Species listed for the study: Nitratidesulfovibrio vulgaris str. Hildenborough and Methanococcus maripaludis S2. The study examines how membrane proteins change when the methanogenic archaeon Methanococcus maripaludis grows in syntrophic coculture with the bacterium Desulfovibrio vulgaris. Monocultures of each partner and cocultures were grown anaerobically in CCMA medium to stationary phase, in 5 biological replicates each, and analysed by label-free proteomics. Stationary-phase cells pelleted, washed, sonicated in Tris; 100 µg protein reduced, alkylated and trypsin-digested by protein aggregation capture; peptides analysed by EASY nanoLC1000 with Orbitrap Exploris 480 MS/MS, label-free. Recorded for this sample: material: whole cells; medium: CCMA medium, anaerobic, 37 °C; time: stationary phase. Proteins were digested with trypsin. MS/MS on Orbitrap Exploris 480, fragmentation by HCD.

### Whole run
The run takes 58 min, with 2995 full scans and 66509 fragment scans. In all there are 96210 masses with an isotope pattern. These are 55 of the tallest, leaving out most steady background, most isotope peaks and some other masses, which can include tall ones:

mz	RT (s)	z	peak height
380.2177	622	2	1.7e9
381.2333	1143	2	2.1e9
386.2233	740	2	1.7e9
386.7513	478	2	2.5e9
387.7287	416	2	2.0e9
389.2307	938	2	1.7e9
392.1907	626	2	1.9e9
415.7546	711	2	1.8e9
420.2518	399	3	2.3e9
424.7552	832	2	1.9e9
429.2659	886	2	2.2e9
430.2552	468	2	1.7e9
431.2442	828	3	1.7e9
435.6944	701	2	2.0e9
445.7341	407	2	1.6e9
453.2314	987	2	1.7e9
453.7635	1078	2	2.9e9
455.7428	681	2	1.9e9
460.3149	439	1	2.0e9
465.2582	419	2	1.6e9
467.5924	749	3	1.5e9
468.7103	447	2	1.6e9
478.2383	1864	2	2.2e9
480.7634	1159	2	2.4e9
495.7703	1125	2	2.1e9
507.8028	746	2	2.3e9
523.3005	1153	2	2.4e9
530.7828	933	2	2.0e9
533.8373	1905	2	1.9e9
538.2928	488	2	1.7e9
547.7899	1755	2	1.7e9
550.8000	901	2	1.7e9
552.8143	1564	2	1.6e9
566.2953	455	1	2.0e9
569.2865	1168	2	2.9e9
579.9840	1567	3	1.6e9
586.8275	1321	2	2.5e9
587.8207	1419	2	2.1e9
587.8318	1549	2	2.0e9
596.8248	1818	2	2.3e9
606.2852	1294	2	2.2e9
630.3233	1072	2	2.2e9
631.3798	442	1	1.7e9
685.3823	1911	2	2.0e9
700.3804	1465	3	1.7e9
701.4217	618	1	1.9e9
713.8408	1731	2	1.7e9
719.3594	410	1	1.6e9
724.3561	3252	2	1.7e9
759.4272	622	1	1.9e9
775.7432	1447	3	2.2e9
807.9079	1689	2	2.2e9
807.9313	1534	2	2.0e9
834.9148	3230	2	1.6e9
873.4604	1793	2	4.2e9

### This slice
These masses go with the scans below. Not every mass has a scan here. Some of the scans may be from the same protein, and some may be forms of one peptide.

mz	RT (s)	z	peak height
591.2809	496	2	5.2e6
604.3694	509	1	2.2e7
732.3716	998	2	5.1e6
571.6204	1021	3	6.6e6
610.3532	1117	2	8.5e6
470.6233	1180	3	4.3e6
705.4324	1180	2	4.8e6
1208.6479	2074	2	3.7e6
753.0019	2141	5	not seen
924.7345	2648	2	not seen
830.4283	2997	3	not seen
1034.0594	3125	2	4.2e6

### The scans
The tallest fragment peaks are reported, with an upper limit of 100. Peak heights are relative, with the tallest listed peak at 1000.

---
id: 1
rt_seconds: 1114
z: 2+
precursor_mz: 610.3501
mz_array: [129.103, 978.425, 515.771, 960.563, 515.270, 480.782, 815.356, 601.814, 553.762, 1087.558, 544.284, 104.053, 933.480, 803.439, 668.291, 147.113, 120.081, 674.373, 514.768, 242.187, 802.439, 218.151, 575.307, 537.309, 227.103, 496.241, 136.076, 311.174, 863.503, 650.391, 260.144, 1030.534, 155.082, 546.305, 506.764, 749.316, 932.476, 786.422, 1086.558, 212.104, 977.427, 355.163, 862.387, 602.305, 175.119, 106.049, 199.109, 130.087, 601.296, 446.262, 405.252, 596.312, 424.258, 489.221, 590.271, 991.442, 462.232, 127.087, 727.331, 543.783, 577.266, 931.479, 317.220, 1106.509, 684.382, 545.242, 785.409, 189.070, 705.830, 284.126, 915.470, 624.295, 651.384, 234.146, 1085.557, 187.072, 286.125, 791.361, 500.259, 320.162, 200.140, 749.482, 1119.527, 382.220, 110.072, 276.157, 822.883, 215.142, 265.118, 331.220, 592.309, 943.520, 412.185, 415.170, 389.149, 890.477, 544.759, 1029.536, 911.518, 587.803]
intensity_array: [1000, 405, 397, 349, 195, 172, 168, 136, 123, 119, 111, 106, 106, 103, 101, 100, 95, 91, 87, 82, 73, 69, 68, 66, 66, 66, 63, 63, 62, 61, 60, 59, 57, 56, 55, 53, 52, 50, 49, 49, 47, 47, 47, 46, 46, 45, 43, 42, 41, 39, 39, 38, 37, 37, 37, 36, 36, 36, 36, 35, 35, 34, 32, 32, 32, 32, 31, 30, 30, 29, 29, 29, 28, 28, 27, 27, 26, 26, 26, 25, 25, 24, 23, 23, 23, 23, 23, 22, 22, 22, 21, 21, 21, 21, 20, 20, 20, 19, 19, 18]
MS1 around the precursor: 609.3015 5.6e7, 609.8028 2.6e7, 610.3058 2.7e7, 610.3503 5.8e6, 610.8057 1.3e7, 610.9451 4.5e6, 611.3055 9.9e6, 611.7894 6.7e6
Annotation:
imm M 104.053
y1-H2O 129.103
y1-NH3 130.087
imm Y 136.076
y1 147.113
b2 260.144
y8 2+ 480.782
y4 537.309
y5 650.391
y7 863.503
y8 960.563
Candidates: {"MKPNVIINYK": "98%"}
Probable co-eluting peptide: MGPEQVEEVAK (2+, m/z 608.80): b2 189.070, y2 218.151, b3 286.125, y3 317.220, y4 446.262, y5 575.307, y6 674.373, y7 802.439, y8 931.479, y10 1085.557

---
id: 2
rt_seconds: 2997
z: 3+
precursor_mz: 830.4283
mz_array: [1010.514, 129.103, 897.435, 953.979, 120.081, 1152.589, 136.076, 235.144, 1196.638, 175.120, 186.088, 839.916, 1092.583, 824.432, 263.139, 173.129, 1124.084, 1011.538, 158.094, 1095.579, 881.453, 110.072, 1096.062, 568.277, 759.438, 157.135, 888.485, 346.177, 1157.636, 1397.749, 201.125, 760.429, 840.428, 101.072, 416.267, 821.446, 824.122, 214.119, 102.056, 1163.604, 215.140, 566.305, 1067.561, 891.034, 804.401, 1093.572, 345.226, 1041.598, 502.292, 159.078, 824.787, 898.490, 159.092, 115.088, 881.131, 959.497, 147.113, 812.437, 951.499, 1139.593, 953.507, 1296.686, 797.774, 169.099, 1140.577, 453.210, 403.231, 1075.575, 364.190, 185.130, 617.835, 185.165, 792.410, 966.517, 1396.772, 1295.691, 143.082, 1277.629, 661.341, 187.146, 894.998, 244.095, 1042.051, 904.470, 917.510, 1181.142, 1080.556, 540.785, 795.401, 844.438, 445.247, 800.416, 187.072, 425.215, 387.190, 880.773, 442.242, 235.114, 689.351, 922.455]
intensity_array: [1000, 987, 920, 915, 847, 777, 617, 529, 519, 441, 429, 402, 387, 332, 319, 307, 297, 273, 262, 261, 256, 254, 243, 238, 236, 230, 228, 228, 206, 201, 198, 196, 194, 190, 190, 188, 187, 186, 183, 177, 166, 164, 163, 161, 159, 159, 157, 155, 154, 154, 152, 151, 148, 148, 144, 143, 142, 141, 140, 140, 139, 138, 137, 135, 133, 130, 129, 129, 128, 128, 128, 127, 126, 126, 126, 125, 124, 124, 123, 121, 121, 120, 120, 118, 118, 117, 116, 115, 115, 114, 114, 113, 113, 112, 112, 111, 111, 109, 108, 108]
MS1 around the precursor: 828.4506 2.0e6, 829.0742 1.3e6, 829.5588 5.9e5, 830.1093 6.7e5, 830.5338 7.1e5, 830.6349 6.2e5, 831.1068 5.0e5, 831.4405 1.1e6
Annotation: no ion series assigned
Candidates: unassigned

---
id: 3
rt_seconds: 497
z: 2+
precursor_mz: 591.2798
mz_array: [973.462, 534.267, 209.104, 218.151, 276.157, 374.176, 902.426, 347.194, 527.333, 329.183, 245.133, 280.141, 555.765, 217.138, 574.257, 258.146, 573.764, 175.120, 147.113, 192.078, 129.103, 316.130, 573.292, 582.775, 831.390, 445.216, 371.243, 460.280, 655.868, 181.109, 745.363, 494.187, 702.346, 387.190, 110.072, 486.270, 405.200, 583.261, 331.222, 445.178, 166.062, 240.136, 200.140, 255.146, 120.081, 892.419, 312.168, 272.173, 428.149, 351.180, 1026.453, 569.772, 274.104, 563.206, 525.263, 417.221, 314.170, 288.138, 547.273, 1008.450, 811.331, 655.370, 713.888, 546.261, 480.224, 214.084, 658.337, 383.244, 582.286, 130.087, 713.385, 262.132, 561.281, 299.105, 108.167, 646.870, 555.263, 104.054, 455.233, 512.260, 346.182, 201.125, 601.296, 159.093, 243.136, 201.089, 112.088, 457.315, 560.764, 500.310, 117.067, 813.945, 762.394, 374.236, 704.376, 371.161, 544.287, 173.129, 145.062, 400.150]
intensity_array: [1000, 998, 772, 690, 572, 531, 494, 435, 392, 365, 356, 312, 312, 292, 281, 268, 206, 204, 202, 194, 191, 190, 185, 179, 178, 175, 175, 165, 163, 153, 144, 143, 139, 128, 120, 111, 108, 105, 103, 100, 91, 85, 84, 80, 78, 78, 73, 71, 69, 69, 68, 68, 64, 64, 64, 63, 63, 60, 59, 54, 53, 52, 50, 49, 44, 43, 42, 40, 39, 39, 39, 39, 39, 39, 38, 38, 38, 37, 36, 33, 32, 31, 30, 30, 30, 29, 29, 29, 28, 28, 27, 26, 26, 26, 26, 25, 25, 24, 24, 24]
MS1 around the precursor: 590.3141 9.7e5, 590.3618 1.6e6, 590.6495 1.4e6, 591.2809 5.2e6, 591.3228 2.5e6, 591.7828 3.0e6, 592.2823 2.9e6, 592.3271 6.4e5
Annotation:
imm H 110.072
imm R-NH3 112.088
y1 175.120
a2 181.109
b2 209.104
y2-NH3 255.146
b3-H2O 262.132
y2 272.173
b3 280.141
b4 351.180
y3 371.243
b5 480.224
y4 486.270
y10 2+ 555.765
precursor-NH3 2+ 582.775
y5 601.296
y6 702.346
b8 811.331
y7 831.390
y8 902.426
y9 973.462
Candidates: {"AHAAETDDVPR": "90%"}

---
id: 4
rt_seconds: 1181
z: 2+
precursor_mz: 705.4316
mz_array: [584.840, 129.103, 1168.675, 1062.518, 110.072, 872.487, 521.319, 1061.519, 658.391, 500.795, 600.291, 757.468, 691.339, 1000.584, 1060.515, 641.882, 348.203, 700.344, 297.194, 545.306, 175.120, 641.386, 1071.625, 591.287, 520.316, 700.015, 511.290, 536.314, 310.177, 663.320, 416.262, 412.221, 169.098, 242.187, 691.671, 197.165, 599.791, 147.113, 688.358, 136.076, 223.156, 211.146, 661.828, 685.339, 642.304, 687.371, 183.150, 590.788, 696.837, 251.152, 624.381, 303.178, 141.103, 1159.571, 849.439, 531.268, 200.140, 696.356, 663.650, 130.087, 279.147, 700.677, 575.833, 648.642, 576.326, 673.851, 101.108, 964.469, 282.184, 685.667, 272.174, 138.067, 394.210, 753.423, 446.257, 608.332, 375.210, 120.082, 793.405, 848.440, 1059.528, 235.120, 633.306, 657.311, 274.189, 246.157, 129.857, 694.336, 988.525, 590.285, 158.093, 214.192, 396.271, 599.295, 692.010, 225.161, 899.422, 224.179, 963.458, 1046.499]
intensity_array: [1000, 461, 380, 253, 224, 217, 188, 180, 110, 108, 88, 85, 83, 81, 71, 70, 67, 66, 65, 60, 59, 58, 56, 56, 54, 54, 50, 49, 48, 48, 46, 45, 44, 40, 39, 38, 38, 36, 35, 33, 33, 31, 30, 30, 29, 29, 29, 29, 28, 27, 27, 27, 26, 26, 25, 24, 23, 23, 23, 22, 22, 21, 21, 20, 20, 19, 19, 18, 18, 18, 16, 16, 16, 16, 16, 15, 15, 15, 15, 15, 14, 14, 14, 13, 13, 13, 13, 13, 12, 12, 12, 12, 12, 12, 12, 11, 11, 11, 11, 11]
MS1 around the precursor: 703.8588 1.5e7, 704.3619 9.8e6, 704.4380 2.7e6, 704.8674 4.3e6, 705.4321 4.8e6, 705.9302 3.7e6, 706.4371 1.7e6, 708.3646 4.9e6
Annotation:
a1 101.108
internal-PA-CO 141.103
y1-NH3 158.093
internal-PA 169.098
y1 175.120
internal-IP-CO 183.150
internal-AK 200.140
internal-IP 211.146
a2 214.192
b2-H2O 224.179
b2-NH3 225.161
b2 242.187
y2 246.157
internal-IPA 282.184
internal-PAK 297.194
internal-PAKD 412.221
y4 416.262
y9 2+ 500.795
internal-PAKDV 511.290
y10 2+ 536.314
y5 545.306
y11-H2O 2+ 575.833
y11-NH3 2+ 576.326
y11 2+ 584.840
y12 2+ 641.386
y12 2+ M+1 641.882
y6 658.391
y8 872.487
y9 1000.584
y10 1071.625
y11 1168.675
Candidates: {"KIPAKDVIEAVAR": "99%"}

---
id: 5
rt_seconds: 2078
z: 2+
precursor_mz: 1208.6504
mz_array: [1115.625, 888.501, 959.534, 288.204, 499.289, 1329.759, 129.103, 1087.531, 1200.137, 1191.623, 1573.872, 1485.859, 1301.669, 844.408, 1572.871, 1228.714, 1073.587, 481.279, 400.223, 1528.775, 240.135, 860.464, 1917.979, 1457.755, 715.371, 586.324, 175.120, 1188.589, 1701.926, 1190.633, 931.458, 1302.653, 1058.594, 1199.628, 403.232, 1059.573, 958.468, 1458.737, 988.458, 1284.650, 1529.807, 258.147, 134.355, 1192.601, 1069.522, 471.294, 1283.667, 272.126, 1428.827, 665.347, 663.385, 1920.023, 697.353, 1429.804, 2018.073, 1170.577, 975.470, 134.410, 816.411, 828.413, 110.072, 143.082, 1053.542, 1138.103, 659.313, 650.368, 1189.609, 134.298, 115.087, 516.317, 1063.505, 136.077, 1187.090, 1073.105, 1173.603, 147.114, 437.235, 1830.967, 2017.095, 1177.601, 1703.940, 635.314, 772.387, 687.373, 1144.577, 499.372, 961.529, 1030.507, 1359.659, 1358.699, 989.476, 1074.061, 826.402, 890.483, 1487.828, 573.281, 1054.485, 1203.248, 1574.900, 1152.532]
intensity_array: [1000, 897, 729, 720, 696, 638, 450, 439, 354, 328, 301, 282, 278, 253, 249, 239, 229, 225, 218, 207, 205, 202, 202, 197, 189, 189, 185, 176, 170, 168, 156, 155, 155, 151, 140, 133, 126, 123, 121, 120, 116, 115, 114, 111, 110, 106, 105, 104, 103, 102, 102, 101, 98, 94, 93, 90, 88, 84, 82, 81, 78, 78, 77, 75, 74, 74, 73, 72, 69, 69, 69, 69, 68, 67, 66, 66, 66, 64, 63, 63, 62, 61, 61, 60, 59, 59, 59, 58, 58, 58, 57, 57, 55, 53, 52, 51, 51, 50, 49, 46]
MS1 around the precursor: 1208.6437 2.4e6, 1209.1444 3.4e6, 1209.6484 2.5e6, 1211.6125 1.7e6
Annotation:
a2 115.087
b2 143.082
y1 175.120
internal-EK-H2O 240.135
internal-EK 258.147
b3 272.126
y2 288.204
b4 400.223
y3 403.232
a5 471.294
b5-H2O 481.279
b5 499.289
y4 516.317
b6 586.324
y5 663.385
a7 687.373
b7-H2O 697.353
b7 715.371
a8 816.411
b8-H2O 826.402
b8 844.408
y7 888.501
y8 959.534
b10 988.458
y9 1058.594
b11-H2O 1069.522
b11 1087.531
y10 1115.625
b12-H2O 1170.577
b12 1188.589
precursor-H2O 2+ 1199.628
precursor-NH3 2+ 1200.137
y11 1228.714
b13-H2O 1283.667
b13-NH3 1284.650
b13 1301.669
y12 1329.759
b14 1358.699
y13 1428.827
b15 1457.755
y14 1485.859
b16 1528.775
y15 1572.871
y15 M+1 1573.872
y16 1701.926
y17 1830.967
y18 1917.979
y19 2017.095
Candidates: {"AAEKVSEESGVTIGVAPQFLDLR": "99%"}

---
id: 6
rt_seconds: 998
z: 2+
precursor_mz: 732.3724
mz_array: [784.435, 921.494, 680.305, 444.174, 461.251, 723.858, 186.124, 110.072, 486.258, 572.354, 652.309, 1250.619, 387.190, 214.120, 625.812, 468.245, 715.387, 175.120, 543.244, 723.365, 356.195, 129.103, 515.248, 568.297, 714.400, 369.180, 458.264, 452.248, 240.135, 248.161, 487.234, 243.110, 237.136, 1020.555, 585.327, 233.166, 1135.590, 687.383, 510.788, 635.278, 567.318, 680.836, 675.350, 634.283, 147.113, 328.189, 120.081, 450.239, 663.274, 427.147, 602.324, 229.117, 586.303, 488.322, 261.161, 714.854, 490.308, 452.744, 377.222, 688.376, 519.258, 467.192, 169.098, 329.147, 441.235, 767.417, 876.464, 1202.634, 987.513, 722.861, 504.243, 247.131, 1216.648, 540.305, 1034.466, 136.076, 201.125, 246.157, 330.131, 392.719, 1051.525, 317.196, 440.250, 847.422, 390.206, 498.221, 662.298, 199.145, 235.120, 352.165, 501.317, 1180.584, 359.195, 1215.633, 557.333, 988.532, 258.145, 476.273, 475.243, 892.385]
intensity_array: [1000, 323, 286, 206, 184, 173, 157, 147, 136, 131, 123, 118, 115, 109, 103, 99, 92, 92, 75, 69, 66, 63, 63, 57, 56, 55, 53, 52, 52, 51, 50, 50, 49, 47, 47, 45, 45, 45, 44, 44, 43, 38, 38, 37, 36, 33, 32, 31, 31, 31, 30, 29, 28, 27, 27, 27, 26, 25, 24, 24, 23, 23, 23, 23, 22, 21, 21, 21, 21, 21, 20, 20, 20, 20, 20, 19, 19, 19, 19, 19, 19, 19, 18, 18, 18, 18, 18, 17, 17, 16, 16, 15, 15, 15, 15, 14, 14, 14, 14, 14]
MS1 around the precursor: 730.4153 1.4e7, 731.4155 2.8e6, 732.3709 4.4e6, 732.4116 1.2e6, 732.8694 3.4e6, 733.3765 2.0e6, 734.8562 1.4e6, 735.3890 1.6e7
Annotation:
imm H 110.072
y1 175.120
a2 186.124
b2 214.120
internal-HP 235.120
internal-VH 237.136
y2 246.157
y3 317.196
b3 329.147
internal-VDD 330.131
internal-DVH 352.165
y8 2+ 392.719
b4-NH3 427.147
b4 444.174
y9-H2O 2+ 452.248
y9 2+ 461.251
internal-DDVH 467.192
internal-PDAAL 468.245
y5 501.317
y10 2+ 510.788
a5 515.248
b5 543.244
y11 2+ 568.297
y6 572.354
y12 2+ 625.812
a6 652.309
b6-H2O 662.298
b6-NH3 663.274
y13 2+ 675.350
b6 680.305
y7 687.383
precursor-H2O 2+ 723.365
precursor-NH3 2+ 723.858
y8 784.435
b8 892.385
y9 921.494
y10 1020.555
b10 1034.466
y11 1135.590
y12 1250.619
Candidates: {"NVDDVHPDAALAAR": "99%"}

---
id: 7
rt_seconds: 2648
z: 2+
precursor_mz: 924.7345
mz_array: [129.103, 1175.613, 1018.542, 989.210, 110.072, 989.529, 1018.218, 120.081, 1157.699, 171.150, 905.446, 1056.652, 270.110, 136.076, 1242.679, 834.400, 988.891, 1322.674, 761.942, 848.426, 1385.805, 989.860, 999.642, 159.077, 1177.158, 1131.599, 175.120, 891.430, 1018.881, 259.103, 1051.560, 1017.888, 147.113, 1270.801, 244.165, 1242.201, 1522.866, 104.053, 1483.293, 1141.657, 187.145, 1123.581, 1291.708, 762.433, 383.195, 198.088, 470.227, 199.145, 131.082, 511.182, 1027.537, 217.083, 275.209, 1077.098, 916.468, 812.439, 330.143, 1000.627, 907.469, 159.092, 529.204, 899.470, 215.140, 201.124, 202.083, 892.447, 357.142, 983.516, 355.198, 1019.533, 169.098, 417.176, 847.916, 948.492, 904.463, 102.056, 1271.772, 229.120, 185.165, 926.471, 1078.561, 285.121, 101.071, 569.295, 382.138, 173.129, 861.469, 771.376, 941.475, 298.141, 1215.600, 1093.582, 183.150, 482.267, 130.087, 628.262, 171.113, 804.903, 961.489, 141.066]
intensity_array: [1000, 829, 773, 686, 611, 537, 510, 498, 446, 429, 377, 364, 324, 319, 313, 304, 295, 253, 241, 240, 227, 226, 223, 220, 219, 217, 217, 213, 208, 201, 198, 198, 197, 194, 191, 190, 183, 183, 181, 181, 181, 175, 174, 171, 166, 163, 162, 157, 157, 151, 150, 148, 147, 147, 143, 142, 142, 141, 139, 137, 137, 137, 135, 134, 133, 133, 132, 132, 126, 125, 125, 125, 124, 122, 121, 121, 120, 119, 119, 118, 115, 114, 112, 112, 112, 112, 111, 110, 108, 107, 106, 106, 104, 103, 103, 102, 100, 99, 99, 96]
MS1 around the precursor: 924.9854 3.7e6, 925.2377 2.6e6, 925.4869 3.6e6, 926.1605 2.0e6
Annotation: no ion series assigned
Candidates: no confident match

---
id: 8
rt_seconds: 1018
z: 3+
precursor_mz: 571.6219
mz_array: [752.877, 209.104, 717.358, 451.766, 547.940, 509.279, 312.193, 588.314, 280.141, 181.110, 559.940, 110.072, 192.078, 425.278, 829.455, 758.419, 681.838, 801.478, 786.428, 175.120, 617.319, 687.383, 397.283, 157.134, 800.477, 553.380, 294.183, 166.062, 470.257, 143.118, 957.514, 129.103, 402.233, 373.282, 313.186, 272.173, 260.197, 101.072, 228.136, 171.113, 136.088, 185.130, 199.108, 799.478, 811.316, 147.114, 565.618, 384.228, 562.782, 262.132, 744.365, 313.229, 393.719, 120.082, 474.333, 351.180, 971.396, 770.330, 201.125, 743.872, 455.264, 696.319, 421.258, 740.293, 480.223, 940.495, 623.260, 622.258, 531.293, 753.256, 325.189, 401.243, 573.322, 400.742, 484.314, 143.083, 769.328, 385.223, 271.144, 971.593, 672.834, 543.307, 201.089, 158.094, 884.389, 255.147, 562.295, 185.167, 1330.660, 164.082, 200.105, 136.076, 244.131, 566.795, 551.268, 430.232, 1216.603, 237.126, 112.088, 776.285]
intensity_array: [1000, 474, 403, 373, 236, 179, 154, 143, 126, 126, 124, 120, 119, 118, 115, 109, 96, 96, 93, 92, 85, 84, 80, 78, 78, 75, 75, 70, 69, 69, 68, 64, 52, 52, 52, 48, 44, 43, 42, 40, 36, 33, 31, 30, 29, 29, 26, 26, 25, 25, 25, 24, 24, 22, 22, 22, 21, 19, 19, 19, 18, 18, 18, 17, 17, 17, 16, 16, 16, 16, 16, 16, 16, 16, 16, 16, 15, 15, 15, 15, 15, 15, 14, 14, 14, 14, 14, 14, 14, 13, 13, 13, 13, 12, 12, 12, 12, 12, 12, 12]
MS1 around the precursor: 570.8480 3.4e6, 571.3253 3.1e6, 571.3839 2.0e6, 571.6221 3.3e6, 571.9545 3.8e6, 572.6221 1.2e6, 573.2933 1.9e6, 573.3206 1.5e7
Compared with scan 3, this peptide measures about 531.30 Da heavier. Shared peaks include scan 3's b2, b3, b4, b5 and y1.
Annotation:
imm H 110.072
imm R-NH3 112.088
imm F 120.082
internal-AA 143.083
y1-NH3 158.094
y1 175.120
a2 181.110
internal-AE 201.089
b2 209.104
b3-H2O 262.132
b3 280.141
b4 351.180
internal-REV 385.223
y6-NH3 2+ 393.719
y6 2+ 402.233
y3 421.258
y7 2+ 451.766
b5 480.223
y8 2+ 509.279
y14 3+ 547.940
precursor-H2O 3+ 565.618
y9 2+ 566.795
y10 2+ 617.319
y11-H2O 2+ 672.834
y11 2+ 681.838
y12 2+ 717.358
y13-H2O 2+ 743.872
y13-NH3 2+ 744.365
y13 2+ 752.877
y6-NH3 786.428
y10-NH3 1216.603
Candidates: {"AHAAETDDVPREVFR": "99%"}
Probable co-eluting peptide: AIQAAVGENIR (2+, m/z 571.32): b2 185.130, b3 313.186, b4 384.228, b5 455.264, y4 531.293, y5 588.314, y6 687.383, y7 758.419, y8 829.455, y9 957.514

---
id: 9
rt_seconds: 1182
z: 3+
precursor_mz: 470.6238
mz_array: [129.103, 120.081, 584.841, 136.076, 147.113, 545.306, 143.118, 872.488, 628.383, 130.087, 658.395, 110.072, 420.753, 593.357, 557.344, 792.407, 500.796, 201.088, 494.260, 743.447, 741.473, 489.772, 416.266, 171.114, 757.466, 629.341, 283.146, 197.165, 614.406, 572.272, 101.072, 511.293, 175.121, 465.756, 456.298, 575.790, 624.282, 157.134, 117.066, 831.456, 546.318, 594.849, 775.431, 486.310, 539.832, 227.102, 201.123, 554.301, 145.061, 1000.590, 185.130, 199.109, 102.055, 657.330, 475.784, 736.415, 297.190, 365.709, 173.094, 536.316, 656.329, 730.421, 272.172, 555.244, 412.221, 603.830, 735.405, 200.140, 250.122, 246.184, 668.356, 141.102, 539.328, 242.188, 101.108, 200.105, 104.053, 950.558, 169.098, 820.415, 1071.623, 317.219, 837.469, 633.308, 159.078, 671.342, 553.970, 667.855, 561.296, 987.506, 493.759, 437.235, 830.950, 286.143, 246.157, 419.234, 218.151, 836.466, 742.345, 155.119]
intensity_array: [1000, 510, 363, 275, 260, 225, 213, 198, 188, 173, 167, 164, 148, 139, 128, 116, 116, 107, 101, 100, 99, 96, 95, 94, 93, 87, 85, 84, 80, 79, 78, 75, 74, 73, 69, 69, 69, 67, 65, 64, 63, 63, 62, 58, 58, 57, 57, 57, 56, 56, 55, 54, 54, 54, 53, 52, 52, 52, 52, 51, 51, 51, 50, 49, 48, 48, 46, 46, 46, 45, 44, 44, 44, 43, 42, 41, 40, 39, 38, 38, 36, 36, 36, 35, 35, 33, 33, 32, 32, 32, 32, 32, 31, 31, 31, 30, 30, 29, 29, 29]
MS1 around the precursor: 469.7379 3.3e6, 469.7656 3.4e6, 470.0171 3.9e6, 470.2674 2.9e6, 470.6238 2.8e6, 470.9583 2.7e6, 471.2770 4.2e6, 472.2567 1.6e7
Same neutral mass as scan 4, in a different charge state and at about the same time. Shared peaks include scan 4's y5, y6, y8, y9, y9 2+, y10, y10 2+ and y11 2+.
Annotation:
a1 101.108
imm E 102.055
y1 175.121
b2 242.188
y2 246.157
y4 416.266
y9 2+ 500.796
y10 2+ 536.316
y5 545.306
y11 2+ 584.841
y6 658.395
y7 757.466
y8 872.488
y9 1000.590
y10 1071.623
Candidates: {"KIPAKDVIEAVAR": "99%"}
Probable co-eluting peptide: KAQEDVQKLTDRFVAK (4+, m/z 469.77): y1 147.113, b2 200.140, y2 218.151, y3 317.219, b5 572.272, b6 671.342, y7 836.466

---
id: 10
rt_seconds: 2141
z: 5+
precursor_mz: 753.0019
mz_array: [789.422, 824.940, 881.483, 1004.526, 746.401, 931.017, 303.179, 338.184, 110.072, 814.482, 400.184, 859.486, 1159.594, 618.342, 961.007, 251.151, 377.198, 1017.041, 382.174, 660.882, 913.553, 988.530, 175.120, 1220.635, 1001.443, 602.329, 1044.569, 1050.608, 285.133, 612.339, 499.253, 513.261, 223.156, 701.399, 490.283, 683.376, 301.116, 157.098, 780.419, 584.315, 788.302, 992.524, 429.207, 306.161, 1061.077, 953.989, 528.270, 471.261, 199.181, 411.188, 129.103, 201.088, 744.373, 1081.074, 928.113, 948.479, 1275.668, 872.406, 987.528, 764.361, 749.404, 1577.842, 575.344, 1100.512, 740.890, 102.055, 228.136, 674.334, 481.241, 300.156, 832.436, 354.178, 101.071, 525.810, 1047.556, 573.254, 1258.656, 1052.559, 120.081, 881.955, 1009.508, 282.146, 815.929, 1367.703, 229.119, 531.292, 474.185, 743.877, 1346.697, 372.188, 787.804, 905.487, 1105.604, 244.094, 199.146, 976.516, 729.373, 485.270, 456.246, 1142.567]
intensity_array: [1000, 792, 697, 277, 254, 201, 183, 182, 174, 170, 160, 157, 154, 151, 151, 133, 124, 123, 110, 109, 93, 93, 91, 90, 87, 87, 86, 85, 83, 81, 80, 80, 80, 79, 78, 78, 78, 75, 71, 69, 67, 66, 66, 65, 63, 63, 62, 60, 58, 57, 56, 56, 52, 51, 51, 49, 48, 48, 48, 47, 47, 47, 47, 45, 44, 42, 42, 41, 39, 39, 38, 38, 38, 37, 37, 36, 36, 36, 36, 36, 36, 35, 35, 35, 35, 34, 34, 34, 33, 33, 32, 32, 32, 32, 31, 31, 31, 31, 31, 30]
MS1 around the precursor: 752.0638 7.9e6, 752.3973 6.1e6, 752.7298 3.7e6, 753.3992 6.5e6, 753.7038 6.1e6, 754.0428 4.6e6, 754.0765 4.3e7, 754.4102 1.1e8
Annotation: no ion series assigned
Candidates: unidentified
A peptide near this m/z would explain some peaks: EAVEVSEQEVDGQLQQLAMR (3+, m/z 753.70): y1 175.120, b2 201.088, b3 300.156, y2 306.161, y3 377.198, y4 490.283, b5 528.270, y5 618.342, y6 746.401, y7 859.486, b9 1001.443, y9 1044.569, b10 1100.512, y10 1159.594, y11 1258.656

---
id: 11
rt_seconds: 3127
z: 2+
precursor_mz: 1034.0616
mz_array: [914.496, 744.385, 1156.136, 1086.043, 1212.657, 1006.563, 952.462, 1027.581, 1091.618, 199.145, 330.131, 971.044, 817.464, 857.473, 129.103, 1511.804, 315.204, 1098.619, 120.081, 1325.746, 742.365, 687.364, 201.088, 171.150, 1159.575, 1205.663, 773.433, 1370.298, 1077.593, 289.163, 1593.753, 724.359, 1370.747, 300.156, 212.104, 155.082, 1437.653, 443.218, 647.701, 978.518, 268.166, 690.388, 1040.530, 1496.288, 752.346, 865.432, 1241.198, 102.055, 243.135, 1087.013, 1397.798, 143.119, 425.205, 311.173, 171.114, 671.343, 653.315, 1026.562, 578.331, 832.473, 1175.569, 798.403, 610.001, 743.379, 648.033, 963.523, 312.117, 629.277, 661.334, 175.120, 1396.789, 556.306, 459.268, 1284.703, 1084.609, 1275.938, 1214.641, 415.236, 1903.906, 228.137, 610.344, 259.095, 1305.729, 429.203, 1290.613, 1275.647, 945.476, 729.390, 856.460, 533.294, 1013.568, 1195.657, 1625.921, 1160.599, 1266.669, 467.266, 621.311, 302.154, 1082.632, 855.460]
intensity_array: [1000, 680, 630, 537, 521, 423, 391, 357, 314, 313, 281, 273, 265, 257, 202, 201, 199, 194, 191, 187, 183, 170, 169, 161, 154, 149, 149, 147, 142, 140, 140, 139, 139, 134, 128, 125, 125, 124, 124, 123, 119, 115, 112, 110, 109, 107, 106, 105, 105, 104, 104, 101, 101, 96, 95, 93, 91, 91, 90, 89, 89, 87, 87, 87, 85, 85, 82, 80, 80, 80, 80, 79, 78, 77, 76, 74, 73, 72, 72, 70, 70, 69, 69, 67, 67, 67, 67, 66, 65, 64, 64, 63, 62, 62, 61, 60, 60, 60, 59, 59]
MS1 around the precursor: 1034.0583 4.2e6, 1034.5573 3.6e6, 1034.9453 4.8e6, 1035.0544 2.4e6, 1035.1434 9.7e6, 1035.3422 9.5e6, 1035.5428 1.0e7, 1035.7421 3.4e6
Annotation:
a1 102.055
y1 175.120
b2 201.088
internal-GIG 228.137
internal-IGP 268.166
y3 289.163
internal-LDA 300.156
internal-MGL 302.154
b3-H2O 312.117
b3 330.131
b4-H2O 425.205
b4 443.218
y5 459.268
b5 556.306
b6-H2O 653.315
y7 687.364
y15-NH3 2+ 690.388
b7-H2O 724.359
b7 742.365
y8 744.385
b8 855.460
y9 857.473
y10 914.496
b9-NH3 952.462
y11 1027.581
b10 1040.530
y12 1098.619
y13 1212.657
b13-H2O 1305.729
y14 1325.746
y15 1396.789
y15 M+1 1397.798
y16 1511.804
Candidates: {"EAELLDAINALGIGPMGLGGR": "99%"}
Probable co-eluting peptide: VVLPDTESTAMPSFKGPLEVEVEKTDEEVLLMSDLMR (4+, m/z 1034.53): b2 199.145, y6 752.346, y7 865.432, y8 978.518, y9 1077.593

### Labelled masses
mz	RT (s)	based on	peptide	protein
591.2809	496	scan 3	AHAAETDDVPR	Tartrate dehydratase alpha subunit, putative (Q726A9)
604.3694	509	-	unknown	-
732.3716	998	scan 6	NVDDVHPDAALAAR	Tartrate dehydratase alpha subunit, putative (Q726A9)
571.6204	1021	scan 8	AHAAETDDVPREVFR	Tartrate dehydratase alpha subunit, putative (Q726A9)
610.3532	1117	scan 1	MKPNVIINYK	tpiA
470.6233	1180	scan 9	KIPAKDVIEAVAR	Tartrate dehydratase alpha subunit, putative (Q726A9)
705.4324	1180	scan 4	KIPAKDVIEAVAR	Tartrate dehydratase alpha subunit, putative (Q726A9)
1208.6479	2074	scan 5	AAEKVSEESGVTIGVAPQFLDLR	tpiA
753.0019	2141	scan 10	unknown	-
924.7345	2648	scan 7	unknown	-
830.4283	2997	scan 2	unknown	-
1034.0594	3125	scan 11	EAELLDAINALGIGPMGLGGR	Tartrate dehydratase alpha subunit, putative (Q726A9)

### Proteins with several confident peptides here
- Scans 1 and 5: 2 peptides of Triosephosphate isomerase (tpiA, A0A8T3W5J6, Methanococcus maripaludis). These scans cover residues 1-10 and 26-48 of its 221 residues.
- Scans 3, 4, 6, 8, 9 and 11: 5 peptides of Tartrate dehydratase alpha subunit, putative (DVU_3264, Q726A9, Nitratidesulfovibrio vulgaris). These scans cover residues 3-15, 35-49 and 209-243 of its 279 residues.